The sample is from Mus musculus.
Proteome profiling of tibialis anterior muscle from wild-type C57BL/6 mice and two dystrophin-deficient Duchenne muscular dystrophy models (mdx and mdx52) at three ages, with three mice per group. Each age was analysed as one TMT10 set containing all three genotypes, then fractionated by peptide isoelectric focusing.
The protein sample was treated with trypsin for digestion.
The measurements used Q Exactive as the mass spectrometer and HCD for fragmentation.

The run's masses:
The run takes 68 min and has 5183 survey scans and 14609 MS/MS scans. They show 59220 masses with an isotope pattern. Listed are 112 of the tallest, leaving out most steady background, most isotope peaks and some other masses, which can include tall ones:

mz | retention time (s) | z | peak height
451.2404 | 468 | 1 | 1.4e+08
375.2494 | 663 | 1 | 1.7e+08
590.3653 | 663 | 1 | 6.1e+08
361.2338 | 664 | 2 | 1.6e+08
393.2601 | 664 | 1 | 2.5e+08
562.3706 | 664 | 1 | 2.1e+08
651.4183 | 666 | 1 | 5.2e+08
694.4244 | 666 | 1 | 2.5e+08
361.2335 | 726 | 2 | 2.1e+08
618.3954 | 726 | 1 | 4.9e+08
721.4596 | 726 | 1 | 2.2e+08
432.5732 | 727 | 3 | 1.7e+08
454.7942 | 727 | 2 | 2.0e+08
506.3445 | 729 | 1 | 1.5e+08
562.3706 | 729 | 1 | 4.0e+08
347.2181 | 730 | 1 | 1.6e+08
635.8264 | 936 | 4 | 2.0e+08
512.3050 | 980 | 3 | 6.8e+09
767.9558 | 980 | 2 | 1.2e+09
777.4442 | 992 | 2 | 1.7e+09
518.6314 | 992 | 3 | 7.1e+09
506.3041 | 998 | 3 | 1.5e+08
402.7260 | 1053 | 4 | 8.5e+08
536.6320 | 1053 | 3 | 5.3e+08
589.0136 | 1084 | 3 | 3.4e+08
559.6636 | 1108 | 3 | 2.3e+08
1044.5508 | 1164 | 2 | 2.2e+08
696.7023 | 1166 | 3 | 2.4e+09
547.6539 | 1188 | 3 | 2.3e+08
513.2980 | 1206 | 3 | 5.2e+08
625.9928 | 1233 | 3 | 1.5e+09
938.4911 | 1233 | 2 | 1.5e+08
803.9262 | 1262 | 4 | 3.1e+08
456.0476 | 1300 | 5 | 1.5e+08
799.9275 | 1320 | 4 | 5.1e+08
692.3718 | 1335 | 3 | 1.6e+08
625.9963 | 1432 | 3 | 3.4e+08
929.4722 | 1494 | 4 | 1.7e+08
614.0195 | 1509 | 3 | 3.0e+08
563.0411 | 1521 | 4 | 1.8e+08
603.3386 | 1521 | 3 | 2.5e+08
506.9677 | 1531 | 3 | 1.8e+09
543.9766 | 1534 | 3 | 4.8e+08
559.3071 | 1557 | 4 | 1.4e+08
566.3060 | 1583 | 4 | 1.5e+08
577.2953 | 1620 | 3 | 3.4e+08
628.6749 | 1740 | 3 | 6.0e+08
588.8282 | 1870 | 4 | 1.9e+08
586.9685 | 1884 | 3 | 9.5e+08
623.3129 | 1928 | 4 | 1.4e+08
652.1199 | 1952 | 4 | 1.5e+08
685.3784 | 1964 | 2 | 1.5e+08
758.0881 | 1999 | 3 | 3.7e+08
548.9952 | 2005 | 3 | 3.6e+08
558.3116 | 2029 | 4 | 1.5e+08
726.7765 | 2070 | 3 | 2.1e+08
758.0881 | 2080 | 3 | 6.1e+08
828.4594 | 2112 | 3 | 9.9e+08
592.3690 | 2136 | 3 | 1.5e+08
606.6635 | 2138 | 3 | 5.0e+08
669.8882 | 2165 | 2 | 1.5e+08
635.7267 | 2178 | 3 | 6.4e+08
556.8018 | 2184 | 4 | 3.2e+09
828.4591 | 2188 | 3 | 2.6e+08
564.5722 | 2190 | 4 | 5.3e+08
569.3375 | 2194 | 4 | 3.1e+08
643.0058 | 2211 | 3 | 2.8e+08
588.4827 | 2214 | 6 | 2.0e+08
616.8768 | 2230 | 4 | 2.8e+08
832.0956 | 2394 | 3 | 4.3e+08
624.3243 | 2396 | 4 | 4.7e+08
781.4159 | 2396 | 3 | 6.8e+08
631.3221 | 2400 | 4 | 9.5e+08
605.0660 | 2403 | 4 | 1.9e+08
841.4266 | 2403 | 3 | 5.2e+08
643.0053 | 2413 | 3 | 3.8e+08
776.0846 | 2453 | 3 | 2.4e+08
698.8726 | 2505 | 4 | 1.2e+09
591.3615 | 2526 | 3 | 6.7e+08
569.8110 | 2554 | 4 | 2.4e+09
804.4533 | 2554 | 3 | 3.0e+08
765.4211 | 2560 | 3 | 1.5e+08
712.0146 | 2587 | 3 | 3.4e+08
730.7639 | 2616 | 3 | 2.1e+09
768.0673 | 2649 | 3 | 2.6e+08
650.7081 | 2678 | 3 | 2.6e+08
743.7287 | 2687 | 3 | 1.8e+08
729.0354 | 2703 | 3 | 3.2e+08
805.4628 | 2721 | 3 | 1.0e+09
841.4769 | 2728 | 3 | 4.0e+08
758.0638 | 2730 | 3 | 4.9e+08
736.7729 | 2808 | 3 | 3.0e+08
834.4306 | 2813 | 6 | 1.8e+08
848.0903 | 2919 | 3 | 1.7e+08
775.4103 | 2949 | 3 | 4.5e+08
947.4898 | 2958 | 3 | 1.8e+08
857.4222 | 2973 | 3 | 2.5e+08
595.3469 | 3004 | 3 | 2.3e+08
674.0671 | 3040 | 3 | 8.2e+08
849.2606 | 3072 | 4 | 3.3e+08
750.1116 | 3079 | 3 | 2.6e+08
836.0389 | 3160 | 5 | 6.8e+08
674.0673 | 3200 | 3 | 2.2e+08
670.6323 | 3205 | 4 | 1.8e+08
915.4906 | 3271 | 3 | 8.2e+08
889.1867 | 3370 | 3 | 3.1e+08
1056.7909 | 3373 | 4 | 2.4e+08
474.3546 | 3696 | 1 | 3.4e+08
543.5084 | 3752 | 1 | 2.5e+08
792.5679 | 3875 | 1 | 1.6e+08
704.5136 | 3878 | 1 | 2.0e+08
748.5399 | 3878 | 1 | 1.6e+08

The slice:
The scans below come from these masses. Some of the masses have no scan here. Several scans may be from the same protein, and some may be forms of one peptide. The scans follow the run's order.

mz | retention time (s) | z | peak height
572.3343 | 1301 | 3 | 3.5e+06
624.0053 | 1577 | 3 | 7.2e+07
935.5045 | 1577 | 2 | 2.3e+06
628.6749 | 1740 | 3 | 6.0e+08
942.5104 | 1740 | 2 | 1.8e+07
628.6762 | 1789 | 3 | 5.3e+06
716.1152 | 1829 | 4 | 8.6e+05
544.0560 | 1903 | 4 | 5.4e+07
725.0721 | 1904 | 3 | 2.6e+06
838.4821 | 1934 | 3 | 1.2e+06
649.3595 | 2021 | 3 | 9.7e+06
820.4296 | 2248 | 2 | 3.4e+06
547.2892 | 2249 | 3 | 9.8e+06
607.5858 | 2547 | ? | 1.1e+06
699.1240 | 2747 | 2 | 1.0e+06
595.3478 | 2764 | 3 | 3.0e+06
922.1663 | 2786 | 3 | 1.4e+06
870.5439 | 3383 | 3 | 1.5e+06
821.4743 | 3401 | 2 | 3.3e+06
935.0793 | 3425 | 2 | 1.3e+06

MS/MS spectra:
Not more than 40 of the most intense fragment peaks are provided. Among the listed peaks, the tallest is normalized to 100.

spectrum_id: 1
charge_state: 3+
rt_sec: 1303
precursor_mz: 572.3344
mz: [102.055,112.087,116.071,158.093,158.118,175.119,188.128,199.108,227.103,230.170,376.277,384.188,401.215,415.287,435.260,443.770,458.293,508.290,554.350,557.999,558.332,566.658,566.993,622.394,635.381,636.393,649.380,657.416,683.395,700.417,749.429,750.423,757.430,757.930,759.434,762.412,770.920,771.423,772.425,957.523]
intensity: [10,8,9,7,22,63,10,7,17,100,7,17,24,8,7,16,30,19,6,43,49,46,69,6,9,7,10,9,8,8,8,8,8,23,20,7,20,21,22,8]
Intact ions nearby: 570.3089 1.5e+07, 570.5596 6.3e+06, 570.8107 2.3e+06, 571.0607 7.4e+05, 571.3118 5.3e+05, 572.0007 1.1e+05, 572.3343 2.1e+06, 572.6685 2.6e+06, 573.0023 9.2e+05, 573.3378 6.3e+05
Identified fragments: y1 (175.119); y3 (401.215); y5^2 (443.770); y6^2 (508.290); y1-17 (158.093); y3-17 (384.188); y5-17^2 (435.260); b6-17^2 (649.380); parent-17^3 (566.658); E immonium (102.055); R-17 immonium (112.087); tag ion (230.170); parent-17^3 iso1 (566.993)
Putative IDs:
1. (+229.16)-K(+100.02)LEEQK(+229.16)PER: 90%
Source protein: Translationally-controlled tumor protein (Tpt1, P63028)

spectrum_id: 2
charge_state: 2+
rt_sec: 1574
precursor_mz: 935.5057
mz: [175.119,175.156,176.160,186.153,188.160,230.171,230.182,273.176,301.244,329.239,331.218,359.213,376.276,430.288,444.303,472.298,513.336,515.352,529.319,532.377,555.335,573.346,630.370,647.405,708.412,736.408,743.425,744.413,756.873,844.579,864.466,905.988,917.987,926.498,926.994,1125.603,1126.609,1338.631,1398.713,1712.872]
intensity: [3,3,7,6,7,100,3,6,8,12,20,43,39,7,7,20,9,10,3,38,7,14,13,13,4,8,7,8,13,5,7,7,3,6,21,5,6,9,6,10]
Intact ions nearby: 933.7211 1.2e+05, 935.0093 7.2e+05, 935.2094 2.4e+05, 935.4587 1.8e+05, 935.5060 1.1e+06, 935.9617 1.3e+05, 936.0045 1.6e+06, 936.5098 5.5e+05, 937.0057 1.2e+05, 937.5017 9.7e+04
Identified fragments: y1 (376.276); y2 (532.377); y3 (647.405); y9 (1398.713); b1 (359.213); b2 (472.298); b3 (573.346); b4 (736.408); b5 (864.466); b9 (1338.631); y2-17 (515.352); b3-18 (555.335); a1 (331.218); a2 (444.303); a4 (708.412); parent-18^2 (926.498); parent-17^2 (926.994); tag ion (230.171)
Putative IDs:
1. (+229.16)-ELTYQTEEDRK(+229.16): 99%
Source protein: Myosin-1 (Myh1, Q5SX40) (or a close relative)

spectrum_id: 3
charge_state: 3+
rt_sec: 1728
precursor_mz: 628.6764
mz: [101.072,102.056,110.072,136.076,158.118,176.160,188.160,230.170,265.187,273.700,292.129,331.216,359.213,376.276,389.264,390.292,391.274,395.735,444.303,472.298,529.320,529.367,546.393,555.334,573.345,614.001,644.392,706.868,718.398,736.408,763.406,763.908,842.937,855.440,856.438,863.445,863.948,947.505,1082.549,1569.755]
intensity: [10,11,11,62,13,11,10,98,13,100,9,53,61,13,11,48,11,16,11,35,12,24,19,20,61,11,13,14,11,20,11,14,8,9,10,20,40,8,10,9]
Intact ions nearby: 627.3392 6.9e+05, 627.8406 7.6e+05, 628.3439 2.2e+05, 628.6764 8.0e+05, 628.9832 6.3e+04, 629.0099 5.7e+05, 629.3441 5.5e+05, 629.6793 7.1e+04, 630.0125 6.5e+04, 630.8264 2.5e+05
Compared with scan 2, the neutral mass is about 14.01 Da heavier. Shared peaks include that scan's b1, b2, b3, b4 and y1. Moved by the same mass: that scan's y2 to 546.393.
Identified fragments: y1 (376.276); y2 (546.393); y2^2 (273.700); y3^2 (331.216); y4^2 (395.735); y9^2 (706.868); y10^2 (763.406); b1 (359.213); b2 (472.298); b3 (573.345); b4 (736.408); y2-17 (529.367); y2-17^2 (265.187); y3-17 (644.392); b3-18 (555.334); b4-18 (718.398); b6-18 (947.505); a2 (444.303); int YQ (292.129); Q immonium (101.072); E immonium (102.056); Y immonium (136.076); tag ion (230.170); y10^2 iso1 (763.908)
Putative IDs:
1. (+229.16)-ELTYQTEEDR(+14.02)K(+229.16): 90%
Source protein: Myosin-1 (Myh1, Q5SX40) (or a close relative)

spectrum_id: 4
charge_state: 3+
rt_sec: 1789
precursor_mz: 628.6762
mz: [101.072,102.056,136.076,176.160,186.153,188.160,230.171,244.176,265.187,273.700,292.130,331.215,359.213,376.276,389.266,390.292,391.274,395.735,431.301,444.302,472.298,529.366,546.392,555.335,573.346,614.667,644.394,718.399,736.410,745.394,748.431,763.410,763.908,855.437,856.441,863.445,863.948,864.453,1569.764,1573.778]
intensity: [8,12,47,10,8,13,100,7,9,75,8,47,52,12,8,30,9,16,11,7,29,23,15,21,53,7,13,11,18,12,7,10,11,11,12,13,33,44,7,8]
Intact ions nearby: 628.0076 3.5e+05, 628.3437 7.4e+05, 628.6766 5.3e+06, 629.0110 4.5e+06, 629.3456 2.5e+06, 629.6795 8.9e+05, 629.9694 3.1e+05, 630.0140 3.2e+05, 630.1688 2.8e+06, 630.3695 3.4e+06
Same precursor as scan 3. The peaks in common include that scan's b3, b4, y1, y2, y2^2, y3^2, y4^2 and y10^2.
Identified fragments: y1 (376.276); y2 (546.392); y2^2 (273.700); y3^2 (331.215); y4^2 (395.735); y10^2 (763.410); b1 (359.213); b2 (472.298); b3 (573.346); b4 (736.410); y2-17 (529.366); y2-17^2 (265.187); y3-17 (644.394); b3-18 (555.335); b4-18 (718.399); a2 (444.302); int YQ (292.130); Q immonium (101.072); E immonium (102.056); Y immonium (136.076); tag ion (230.171); y10^2 iso1 (763.908)
Putative IDs:
1. (+229.16)-ELTYQTEEDR(+14.02)K(+229.16): 90%
Source protein: Myosin-1 (Myh1, Q5SX40) (or a close relative)

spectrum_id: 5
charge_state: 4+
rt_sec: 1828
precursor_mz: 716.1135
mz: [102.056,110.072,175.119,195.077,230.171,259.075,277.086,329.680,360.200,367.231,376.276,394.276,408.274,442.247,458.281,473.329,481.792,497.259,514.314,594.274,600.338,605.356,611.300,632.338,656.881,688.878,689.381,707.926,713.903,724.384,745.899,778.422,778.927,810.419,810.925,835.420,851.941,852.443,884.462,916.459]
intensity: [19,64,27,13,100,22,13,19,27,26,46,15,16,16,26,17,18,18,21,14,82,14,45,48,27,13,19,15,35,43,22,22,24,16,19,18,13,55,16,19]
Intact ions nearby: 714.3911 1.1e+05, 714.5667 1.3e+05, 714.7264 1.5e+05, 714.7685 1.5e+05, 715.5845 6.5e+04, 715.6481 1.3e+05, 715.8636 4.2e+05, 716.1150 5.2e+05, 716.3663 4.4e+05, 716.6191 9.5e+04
Identified fragments: y1 (175.119); b1 (458.281); b2^2 (408.274); b3^2 (481.792); b6^2 (632.338); b7^2 (688.878); b8^2 (745.899); b9^2 (810.419); E immonium (102.056); H immonium (110.072); tag ion (230.171); b7^2 iso1 (689.381); b9^2 iso1 (810.925)
Putative IDs:
1. (+229.16)-K(+100.02)K(+229.16)M(+15.99)EGDLNEMEIQLNHSNR picked at isotope +1: 25%
2. (+229.16)-K(+100.02)K(+229.16)M(+15.99)EGDLNEMEIQLNHSN(+0.98)R: 5%
3. (+229.16)-K(+100.02)K(+229.16)M(+15.99)EGDLNEMEIQLN(+0.98)HSNR: 5%
4. none of these: 65%
Deamidation and a 13C precursor both add about 1 Da.
Source protein: Myosin-1 (Myh1, Q5SX40) (or a close relative), if the peptide is right

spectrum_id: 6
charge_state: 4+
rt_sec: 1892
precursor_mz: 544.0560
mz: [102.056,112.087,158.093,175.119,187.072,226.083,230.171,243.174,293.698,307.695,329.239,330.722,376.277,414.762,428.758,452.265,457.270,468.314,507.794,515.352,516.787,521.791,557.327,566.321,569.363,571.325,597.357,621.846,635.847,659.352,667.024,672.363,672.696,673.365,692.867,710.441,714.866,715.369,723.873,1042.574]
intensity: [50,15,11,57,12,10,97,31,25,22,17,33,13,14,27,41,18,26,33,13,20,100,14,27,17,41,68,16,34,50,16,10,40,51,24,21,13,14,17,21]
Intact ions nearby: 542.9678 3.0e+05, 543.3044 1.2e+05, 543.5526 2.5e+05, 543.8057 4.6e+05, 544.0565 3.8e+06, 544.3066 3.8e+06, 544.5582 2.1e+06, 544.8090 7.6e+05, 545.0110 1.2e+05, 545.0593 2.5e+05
Identified fragments: y1 (175.119); y3^2 (330.722); y5^2 (452.265); y6^2 (516.787); y7^2 (566.321); y9^2 (659.352); y10^2 (723.873); b1 (329.239); b2^2 (243.174); b3^2 (307.695); b5^2 (428.758); b6^2 (457.270); b7 (1042.574); b7^2 (521.791); b8^2 (571.325); b9^2 (635.847); b10^2 (692.867); y1-17 (158.093); y2-17 (515.352); y10-18^2 (714.866); b2-17 (468.314); b3-17 (597.357); b4-17 (710.441); int EG (187.072); E immonium (102.056); R-17 immonium (112.087); tag ion (230.171); y10-18^2 iso1 (715.369)
Putative IDs:
1. (+229.16)-VRELEGEVENEQK(+229.16)R: 99%
Source protein: Myosin-1 (Myh1, Q5SX40) (or a close relative)

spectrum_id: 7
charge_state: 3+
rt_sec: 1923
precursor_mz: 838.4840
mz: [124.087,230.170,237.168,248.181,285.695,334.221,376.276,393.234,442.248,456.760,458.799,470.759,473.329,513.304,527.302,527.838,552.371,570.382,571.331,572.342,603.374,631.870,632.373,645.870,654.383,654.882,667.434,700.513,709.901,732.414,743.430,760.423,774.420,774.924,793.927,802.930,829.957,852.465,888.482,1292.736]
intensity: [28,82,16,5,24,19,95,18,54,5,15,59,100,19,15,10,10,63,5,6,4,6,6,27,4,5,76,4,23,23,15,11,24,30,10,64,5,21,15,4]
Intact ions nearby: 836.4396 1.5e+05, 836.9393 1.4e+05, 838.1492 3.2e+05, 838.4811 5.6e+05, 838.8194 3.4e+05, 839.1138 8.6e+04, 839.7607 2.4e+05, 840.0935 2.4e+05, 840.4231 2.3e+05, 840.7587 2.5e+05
Identified fragments: y1 (376.276); y2 (473.329); y2^2 (237.168); y3 (570.382); y3^2 (285.695); y4 (667.434); y4^2 (334.221); b2 (700.513); b4^2 (458.799); b8^2 (645.870); b9^2 (709.901); b10^2 (774.420); b11^2 (802.930); b12^2 (852.465); y3-18 (552.371); b7-18^2 (572.342); b11-18^2 (793.927); tag ion (230.170); b10^2 iso1 (774.924)
Putative IDs:
1. (+229.16)-LK(+229.16)SEGTSEQEGVAAPPPK(+229.16) picked at isotope +1: 99%
Source protein: Phosphatidylinositol 3,4,5-trisphosphate 5-phosphatase 2 (Inppl1, Q6P549)

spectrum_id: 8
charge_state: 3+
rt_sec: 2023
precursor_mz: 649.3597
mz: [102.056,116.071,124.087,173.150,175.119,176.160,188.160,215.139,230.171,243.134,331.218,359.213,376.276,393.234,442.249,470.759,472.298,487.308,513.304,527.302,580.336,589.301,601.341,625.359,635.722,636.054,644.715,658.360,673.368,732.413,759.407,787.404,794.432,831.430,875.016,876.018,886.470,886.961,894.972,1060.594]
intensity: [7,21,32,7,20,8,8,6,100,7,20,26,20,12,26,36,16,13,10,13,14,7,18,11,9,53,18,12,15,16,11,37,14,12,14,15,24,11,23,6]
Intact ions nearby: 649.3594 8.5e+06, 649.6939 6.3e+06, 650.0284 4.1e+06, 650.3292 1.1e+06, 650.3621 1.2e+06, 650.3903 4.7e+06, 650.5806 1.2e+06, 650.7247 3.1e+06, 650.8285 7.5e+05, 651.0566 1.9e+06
Identified fragments: y1 (175.119); y6 (1060.594); y7^2 (580.336); y9^2 (673.368); y11^2 (794.432); b1 (359.213); b2 (472.298); b3 (601.341); b4 (658.360); b5 (787.404); b6 (886.470); a1 (331.218); a5 (759.407); E immonium (102.056); tag ion (230.171)
Putative IDs:
1. (+229.16)-ELEGEVE(+14.02)NE(+14.02)QK(+229.16)R: 85%
2. none of these: 15%
Source protein: Myosin-1 (Myh1, Q5SX40) (or a close relative)

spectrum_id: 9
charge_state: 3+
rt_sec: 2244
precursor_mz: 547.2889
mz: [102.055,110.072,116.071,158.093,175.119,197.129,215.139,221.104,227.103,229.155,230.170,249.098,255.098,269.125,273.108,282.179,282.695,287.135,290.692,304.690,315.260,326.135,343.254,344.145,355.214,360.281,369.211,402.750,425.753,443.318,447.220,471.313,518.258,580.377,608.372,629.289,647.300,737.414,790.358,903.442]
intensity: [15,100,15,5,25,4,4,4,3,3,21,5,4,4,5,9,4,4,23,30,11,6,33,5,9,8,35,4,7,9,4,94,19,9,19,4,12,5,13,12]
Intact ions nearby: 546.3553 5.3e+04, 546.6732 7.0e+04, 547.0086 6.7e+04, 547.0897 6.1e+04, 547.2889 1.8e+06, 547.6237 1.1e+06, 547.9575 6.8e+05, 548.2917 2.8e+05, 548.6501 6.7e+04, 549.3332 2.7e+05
Identified fragments: y1 (175.119); y3 (447.220); y4 (518.258); y5 (647.300); y6 (790.358); y7 (903.442); b1 (343.254); b2 (471.313); b3 (608.372); b3^2 (304.690); b4 (737.414); b4^2 (369.211); b5^2 (425.753); y1-17 (158.093); y2-17 (287.135); y5-18 (629.289); a1 (315.260); a2 (443.318); a3 (580.377); int E(+14.02)E-18 (255.098); int E(+14.02)E (273.108); int E(+14.02)EA-18 (326.135); int E(+14.02)EA (344.145); E immonium (102.055); H immonium (110.072); tag ion (230.170)
Putative IDs:
1. (+229.16)-IQHELE(+14.02)EAE(+14.02)ER: 40%
2. (+229.16)-LQHELE(+14.02)EAE(+14.02)ER: 40%
3. none of these: 20%
The I/L forms fit the peaks equally well.
Source protein: Myosin-1 (Myh1, Q5SX40) (or a close relative)

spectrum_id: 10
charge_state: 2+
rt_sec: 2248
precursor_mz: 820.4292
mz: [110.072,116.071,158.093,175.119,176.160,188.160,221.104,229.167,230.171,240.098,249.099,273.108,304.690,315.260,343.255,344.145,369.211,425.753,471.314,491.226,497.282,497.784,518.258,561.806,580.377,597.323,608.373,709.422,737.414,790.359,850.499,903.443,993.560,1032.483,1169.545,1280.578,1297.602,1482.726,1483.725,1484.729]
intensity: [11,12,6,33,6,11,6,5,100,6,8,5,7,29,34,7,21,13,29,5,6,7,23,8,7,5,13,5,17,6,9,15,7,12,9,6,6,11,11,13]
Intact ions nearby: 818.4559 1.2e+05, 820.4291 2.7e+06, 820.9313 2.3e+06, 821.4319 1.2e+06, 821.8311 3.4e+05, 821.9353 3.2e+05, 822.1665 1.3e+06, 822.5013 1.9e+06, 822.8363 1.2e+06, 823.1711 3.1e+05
Identified fragments: y1 (175.119); y4 (518.258); y6 (790.359); y7 (903.443); y8 (1032.483); y9 (1169.545); y10 (1297.602); b1 (343.255); b2 (471.314); b3 (608.373); b4 (737.414); b5 (850.499); b5^2 (425.753); b6 (993.560); b6^2 (497.282); b7^2 (561.806); b8^2 (597.323); y1-17 (158.093); y10-17 (1280.578); a1 (315.260); a3 (580.377); a4 (709.422); int E(+14.02)E (273.108); int E(+14.02)EA (344.145); H immonium (110.072); tag ion (230.171); b6^2 iso1 (497.784)
Putative IDs:
1. (+229.16)-IQHELE(+14.02)EAE(+14.02)ER: 30%
2. (+229.16)-LQHELE(+14.02)EAE(+14.02)ER: 30%
3. (+229.16)-IQHELE(+14.02)EAEE(+14.02)R: 30%
Source protein: Myosin-1 (Myh1, Q5SX40) (or a close relative)

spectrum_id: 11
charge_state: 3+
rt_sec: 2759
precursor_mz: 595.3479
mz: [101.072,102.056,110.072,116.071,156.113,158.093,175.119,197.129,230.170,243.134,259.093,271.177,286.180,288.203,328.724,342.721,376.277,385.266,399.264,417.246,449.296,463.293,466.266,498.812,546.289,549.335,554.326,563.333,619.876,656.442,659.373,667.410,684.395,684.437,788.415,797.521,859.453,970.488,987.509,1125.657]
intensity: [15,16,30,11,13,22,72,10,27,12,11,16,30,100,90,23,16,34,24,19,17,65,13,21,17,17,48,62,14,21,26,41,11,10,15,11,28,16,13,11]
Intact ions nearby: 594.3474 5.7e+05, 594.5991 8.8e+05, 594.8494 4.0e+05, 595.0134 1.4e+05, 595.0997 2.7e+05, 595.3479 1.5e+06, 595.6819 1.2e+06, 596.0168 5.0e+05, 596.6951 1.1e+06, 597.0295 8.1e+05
Identified fragments: y1 (175.119); y2 (288.203); y3 (417.246); y4 (546.289); y5 (659.373); y6 (788.415); y7 (859.453); y8 (987.509); b3^2 (286.180); b4 (684.437); b4^2 (342.721); b5 (797.521); b5^2 (399.264); b6^2 (463.293); b7^2 (498.812); b8 (1125.657); b8^2 (563.333); b9^2 (619.876); b10^2 (684.395); y1-17 (158.093); y2-17 (271.177); y8-17 (970.488); b3-17 (554.326); b4-17 (667.410); a4 (656.442); int EI (243.134); int EE (259.093); Q immonium (101.072); E immonium (102.056); tag ion (230.170)
Putative IDs:
1. (+229.16)-RANLLQAEIEELR: 99%
Source protein: Myosin-1 (Myh1, Q5SX40) (or a close relative)

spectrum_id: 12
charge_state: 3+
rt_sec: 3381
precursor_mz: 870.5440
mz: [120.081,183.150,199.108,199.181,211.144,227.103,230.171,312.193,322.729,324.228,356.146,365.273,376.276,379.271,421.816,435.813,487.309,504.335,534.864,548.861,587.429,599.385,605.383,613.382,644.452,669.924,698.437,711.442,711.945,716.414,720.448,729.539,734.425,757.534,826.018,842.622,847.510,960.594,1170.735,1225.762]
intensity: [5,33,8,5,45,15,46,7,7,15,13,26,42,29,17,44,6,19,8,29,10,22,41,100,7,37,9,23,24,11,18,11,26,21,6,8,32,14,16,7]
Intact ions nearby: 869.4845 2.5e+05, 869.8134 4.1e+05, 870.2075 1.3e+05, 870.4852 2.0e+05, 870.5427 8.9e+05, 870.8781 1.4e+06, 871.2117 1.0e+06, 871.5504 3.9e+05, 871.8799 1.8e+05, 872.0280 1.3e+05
Identified fragments: y1 (376.276); y2 (504.335); y3 (605.383); y4 (734.425); y5 (847.510); y6 (960.594); y8 (1170.735); b1 (587.429); b2 (644.452); b2^2 (322.729); b3 (757.534); b3^2 (379.271); b4^2 (435.813); b6^2 (548.861); b7 (1225.762); b7^2 (613.382); b8^2 (669.924); b9^2 (720.448); y2-17 (487.309); y4-18 (716.414); b9-18^2 (711.442); a3 (729.539); int LP-28 (183.150); int TP (199.108); int LP (211.144); int PE (227.103); int LTP (312.193); int LLP (324.228); int PEE (356.146); tag ion (230.171); b9-18^2 iso1 (711.945)
Putative IDs:
1. (+229.16)-K(+229.16)GLLPEELTPLILETQK(+229.16): 99%
Source protein: Electron transfer flavoprotein subunit alpha, mitochondrial (Etfa, Q99LC5)

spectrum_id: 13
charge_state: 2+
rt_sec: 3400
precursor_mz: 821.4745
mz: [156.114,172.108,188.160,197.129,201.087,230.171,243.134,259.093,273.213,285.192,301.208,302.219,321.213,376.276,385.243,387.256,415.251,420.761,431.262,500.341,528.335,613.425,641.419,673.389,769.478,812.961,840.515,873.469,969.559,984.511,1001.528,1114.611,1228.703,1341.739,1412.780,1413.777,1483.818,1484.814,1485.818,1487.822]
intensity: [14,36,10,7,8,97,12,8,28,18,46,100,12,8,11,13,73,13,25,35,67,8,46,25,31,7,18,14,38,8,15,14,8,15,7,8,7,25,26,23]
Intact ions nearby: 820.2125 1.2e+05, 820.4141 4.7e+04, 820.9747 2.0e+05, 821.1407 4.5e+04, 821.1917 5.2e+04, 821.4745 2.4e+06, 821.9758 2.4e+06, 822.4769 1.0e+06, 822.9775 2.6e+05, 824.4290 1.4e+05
Identified fragments: y2 (302.219); y3 (431.262); y5 (673.389); y7 (873.469); y8 (1001.528); y9 (1114.611); y11 (1341.739); b1 (301.208); b2 (415.251); b3 (528.335); b4 (641.419); b5 (769.478); b6 (840.515); b7 (969.559); y1-17 (172.108); y2-17 (285.192); a1 (273.213); a2 (387.256); a3 (500.341); a4 (613.425); parent-17^2 (812.961); int AE (201.087); int EI (243.134); int EE (259.093); tag ion (230.171)
Putative IDs:
1. (+229.16)-ANLLQAEIEELR(+14.02): 75%
2. (+229.16)-ANLLQAEIEE(+14.02)LR: 15%
Same sequence; the site is what is uncertain.
Source protein: Myosin-1 (Myh1, Q5SX40) (or a close relative)

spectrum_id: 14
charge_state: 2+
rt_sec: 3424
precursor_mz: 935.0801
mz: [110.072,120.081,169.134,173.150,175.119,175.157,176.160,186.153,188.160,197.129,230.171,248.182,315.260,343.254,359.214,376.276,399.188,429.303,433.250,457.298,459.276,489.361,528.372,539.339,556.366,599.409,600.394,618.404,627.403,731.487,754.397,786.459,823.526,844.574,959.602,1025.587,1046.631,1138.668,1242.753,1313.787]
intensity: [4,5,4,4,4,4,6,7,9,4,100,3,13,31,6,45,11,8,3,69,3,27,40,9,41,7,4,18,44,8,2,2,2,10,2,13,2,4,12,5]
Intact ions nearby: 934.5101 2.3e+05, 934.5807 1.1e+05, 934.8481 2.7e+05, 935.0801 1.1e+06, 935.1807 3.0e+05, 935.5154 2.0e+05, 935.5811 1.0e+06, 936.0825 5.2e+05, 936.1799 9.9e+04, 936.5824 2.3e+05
Identified fragments: y1 (376.276); y2 (489.361); y3 (618.404); y4 (731.487); y5 (844.574); y6 (959.602); y7 (1046.631); y9 (1242.753); y10 (1313.787); b1 (343.254); b2 (457.298); b3 (556.366); b4 (627.403); b6 (823.526); b8 (1025.587); b9 (1138.668); y3-18 (600.394); b3-17 (539.339); a1 (315.260); a2 (429.303); a3 (528.372); a4 (599.409); int PV-28 (169.134); int PV (197.129); int PVSD (399.188); tag ion (230.171)
Putative IDs:
1. (+229.16)-LNVAPVSDIIEIK(+229.16): 99%
Source protein: Electron transfer flavoprotein subunit alpha, mitochondrial (Etfa, Q99LC5)

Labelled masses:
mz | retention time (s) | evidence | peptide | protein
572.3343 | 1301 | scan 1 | (+229.16)-K(+100.02)LEEQK(+229.16)PER | Tpt1
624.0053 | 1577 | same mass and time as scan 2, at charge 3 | (+229.16)-ELTYQTEEDRK(+229.16) | Myh1 (or a close relative)
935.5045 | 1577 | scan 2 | (+229.16)-ELTYQTEEDRK(+229.16) | Myh1 (or a close relative)
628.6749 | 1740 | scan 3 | (+229.16)-ELTYQTEEDR(+14.02)K(+229.16) | Myh1 (or a close relative)
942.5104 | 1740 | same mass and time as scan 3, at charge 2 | (+229.16)-ELTYQTEEDR(+14.02)K(+229.16) | Myh1 (or a close relative)
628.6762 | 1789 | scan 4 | (+229.16)-ELTYQTEEDR(+14.02)K(+229.16) | Myh1 (or a close relative)
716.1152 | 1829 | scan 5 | (+229.16)-K(+100.02)K(+229.16)M(+15.99)EGDLNEMEIQLNHSNR picked at isotope +1 (only a guess) | Myh1 (or a close relative), if the peptide is right
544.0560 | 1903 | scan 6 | (+229.16)-VRELEGEVENEQK(+229.16)R | Myh1 (or a close relative)
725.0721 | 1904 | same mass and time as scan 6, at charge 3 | (+229.16)-VRELEGEVENEQK(+229.16)R | Myh1 (or a close relative)
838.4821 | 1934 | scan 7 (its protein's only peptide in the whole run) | (+229.16)-LK(+229.16)SEGTSEQEGVAAPPPK(+229.16) picked at isotope +1 | Inppl1 (rests on one peptide)
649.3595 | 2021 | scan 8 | (+229.16)-ELEGEVE(+14.02)NE(+14.02)QK(+229.16)R | Myh1 (or a close relative)
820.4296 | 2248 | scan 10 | (+229.16)-IQHELE(+14.02)EAE(+14.02)ER (site uncertain) | Myh1 (or a close relative)
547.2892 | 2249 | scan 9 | (+229.16)-IQHELE(+14.02)EAE(+14.02)ER (I or L uncertain) | Myh1 (or a close relative)
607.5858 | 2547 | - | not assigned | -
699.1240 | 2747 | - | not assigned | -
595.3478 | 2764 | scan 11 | (+229.16)-RANLLQAEIEELR | Myh1 (or a close relative)
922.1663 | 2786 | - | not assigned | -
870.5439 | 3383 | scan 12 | (+229.16)-K(+229.16)GLLPEELTPLILETQK(+229.16) | Etfa
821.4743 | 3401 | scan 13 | (+229.16)-ANLLQAEIEELR(+14.02) (site uncertain) | Myh1 (or a close relative)
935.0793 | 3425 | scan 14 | (+229.16)-LNVAPVSDIIEIK(+229.16) | Etfa

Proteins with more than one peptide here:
- Scans 2, 3, 4, 6, 8, 9, 10, 11 and 13: 6 peptides of Myosin-1 (Myh1, Q5SX40). These scans cover residues 1684-1696, 1826-1839, 1856-1866 and 1906-1916 of its 1942 residues. Each could also come from a close relative. Scan 5 may belong here too.
- Scans 12 and 14: 2 peptides of Electron transfer flavoprotein subunit alpha, mitochondrial (Etfa, Q99LC5). These scans cover residues 85-101 and 127-139 of its 333 residues.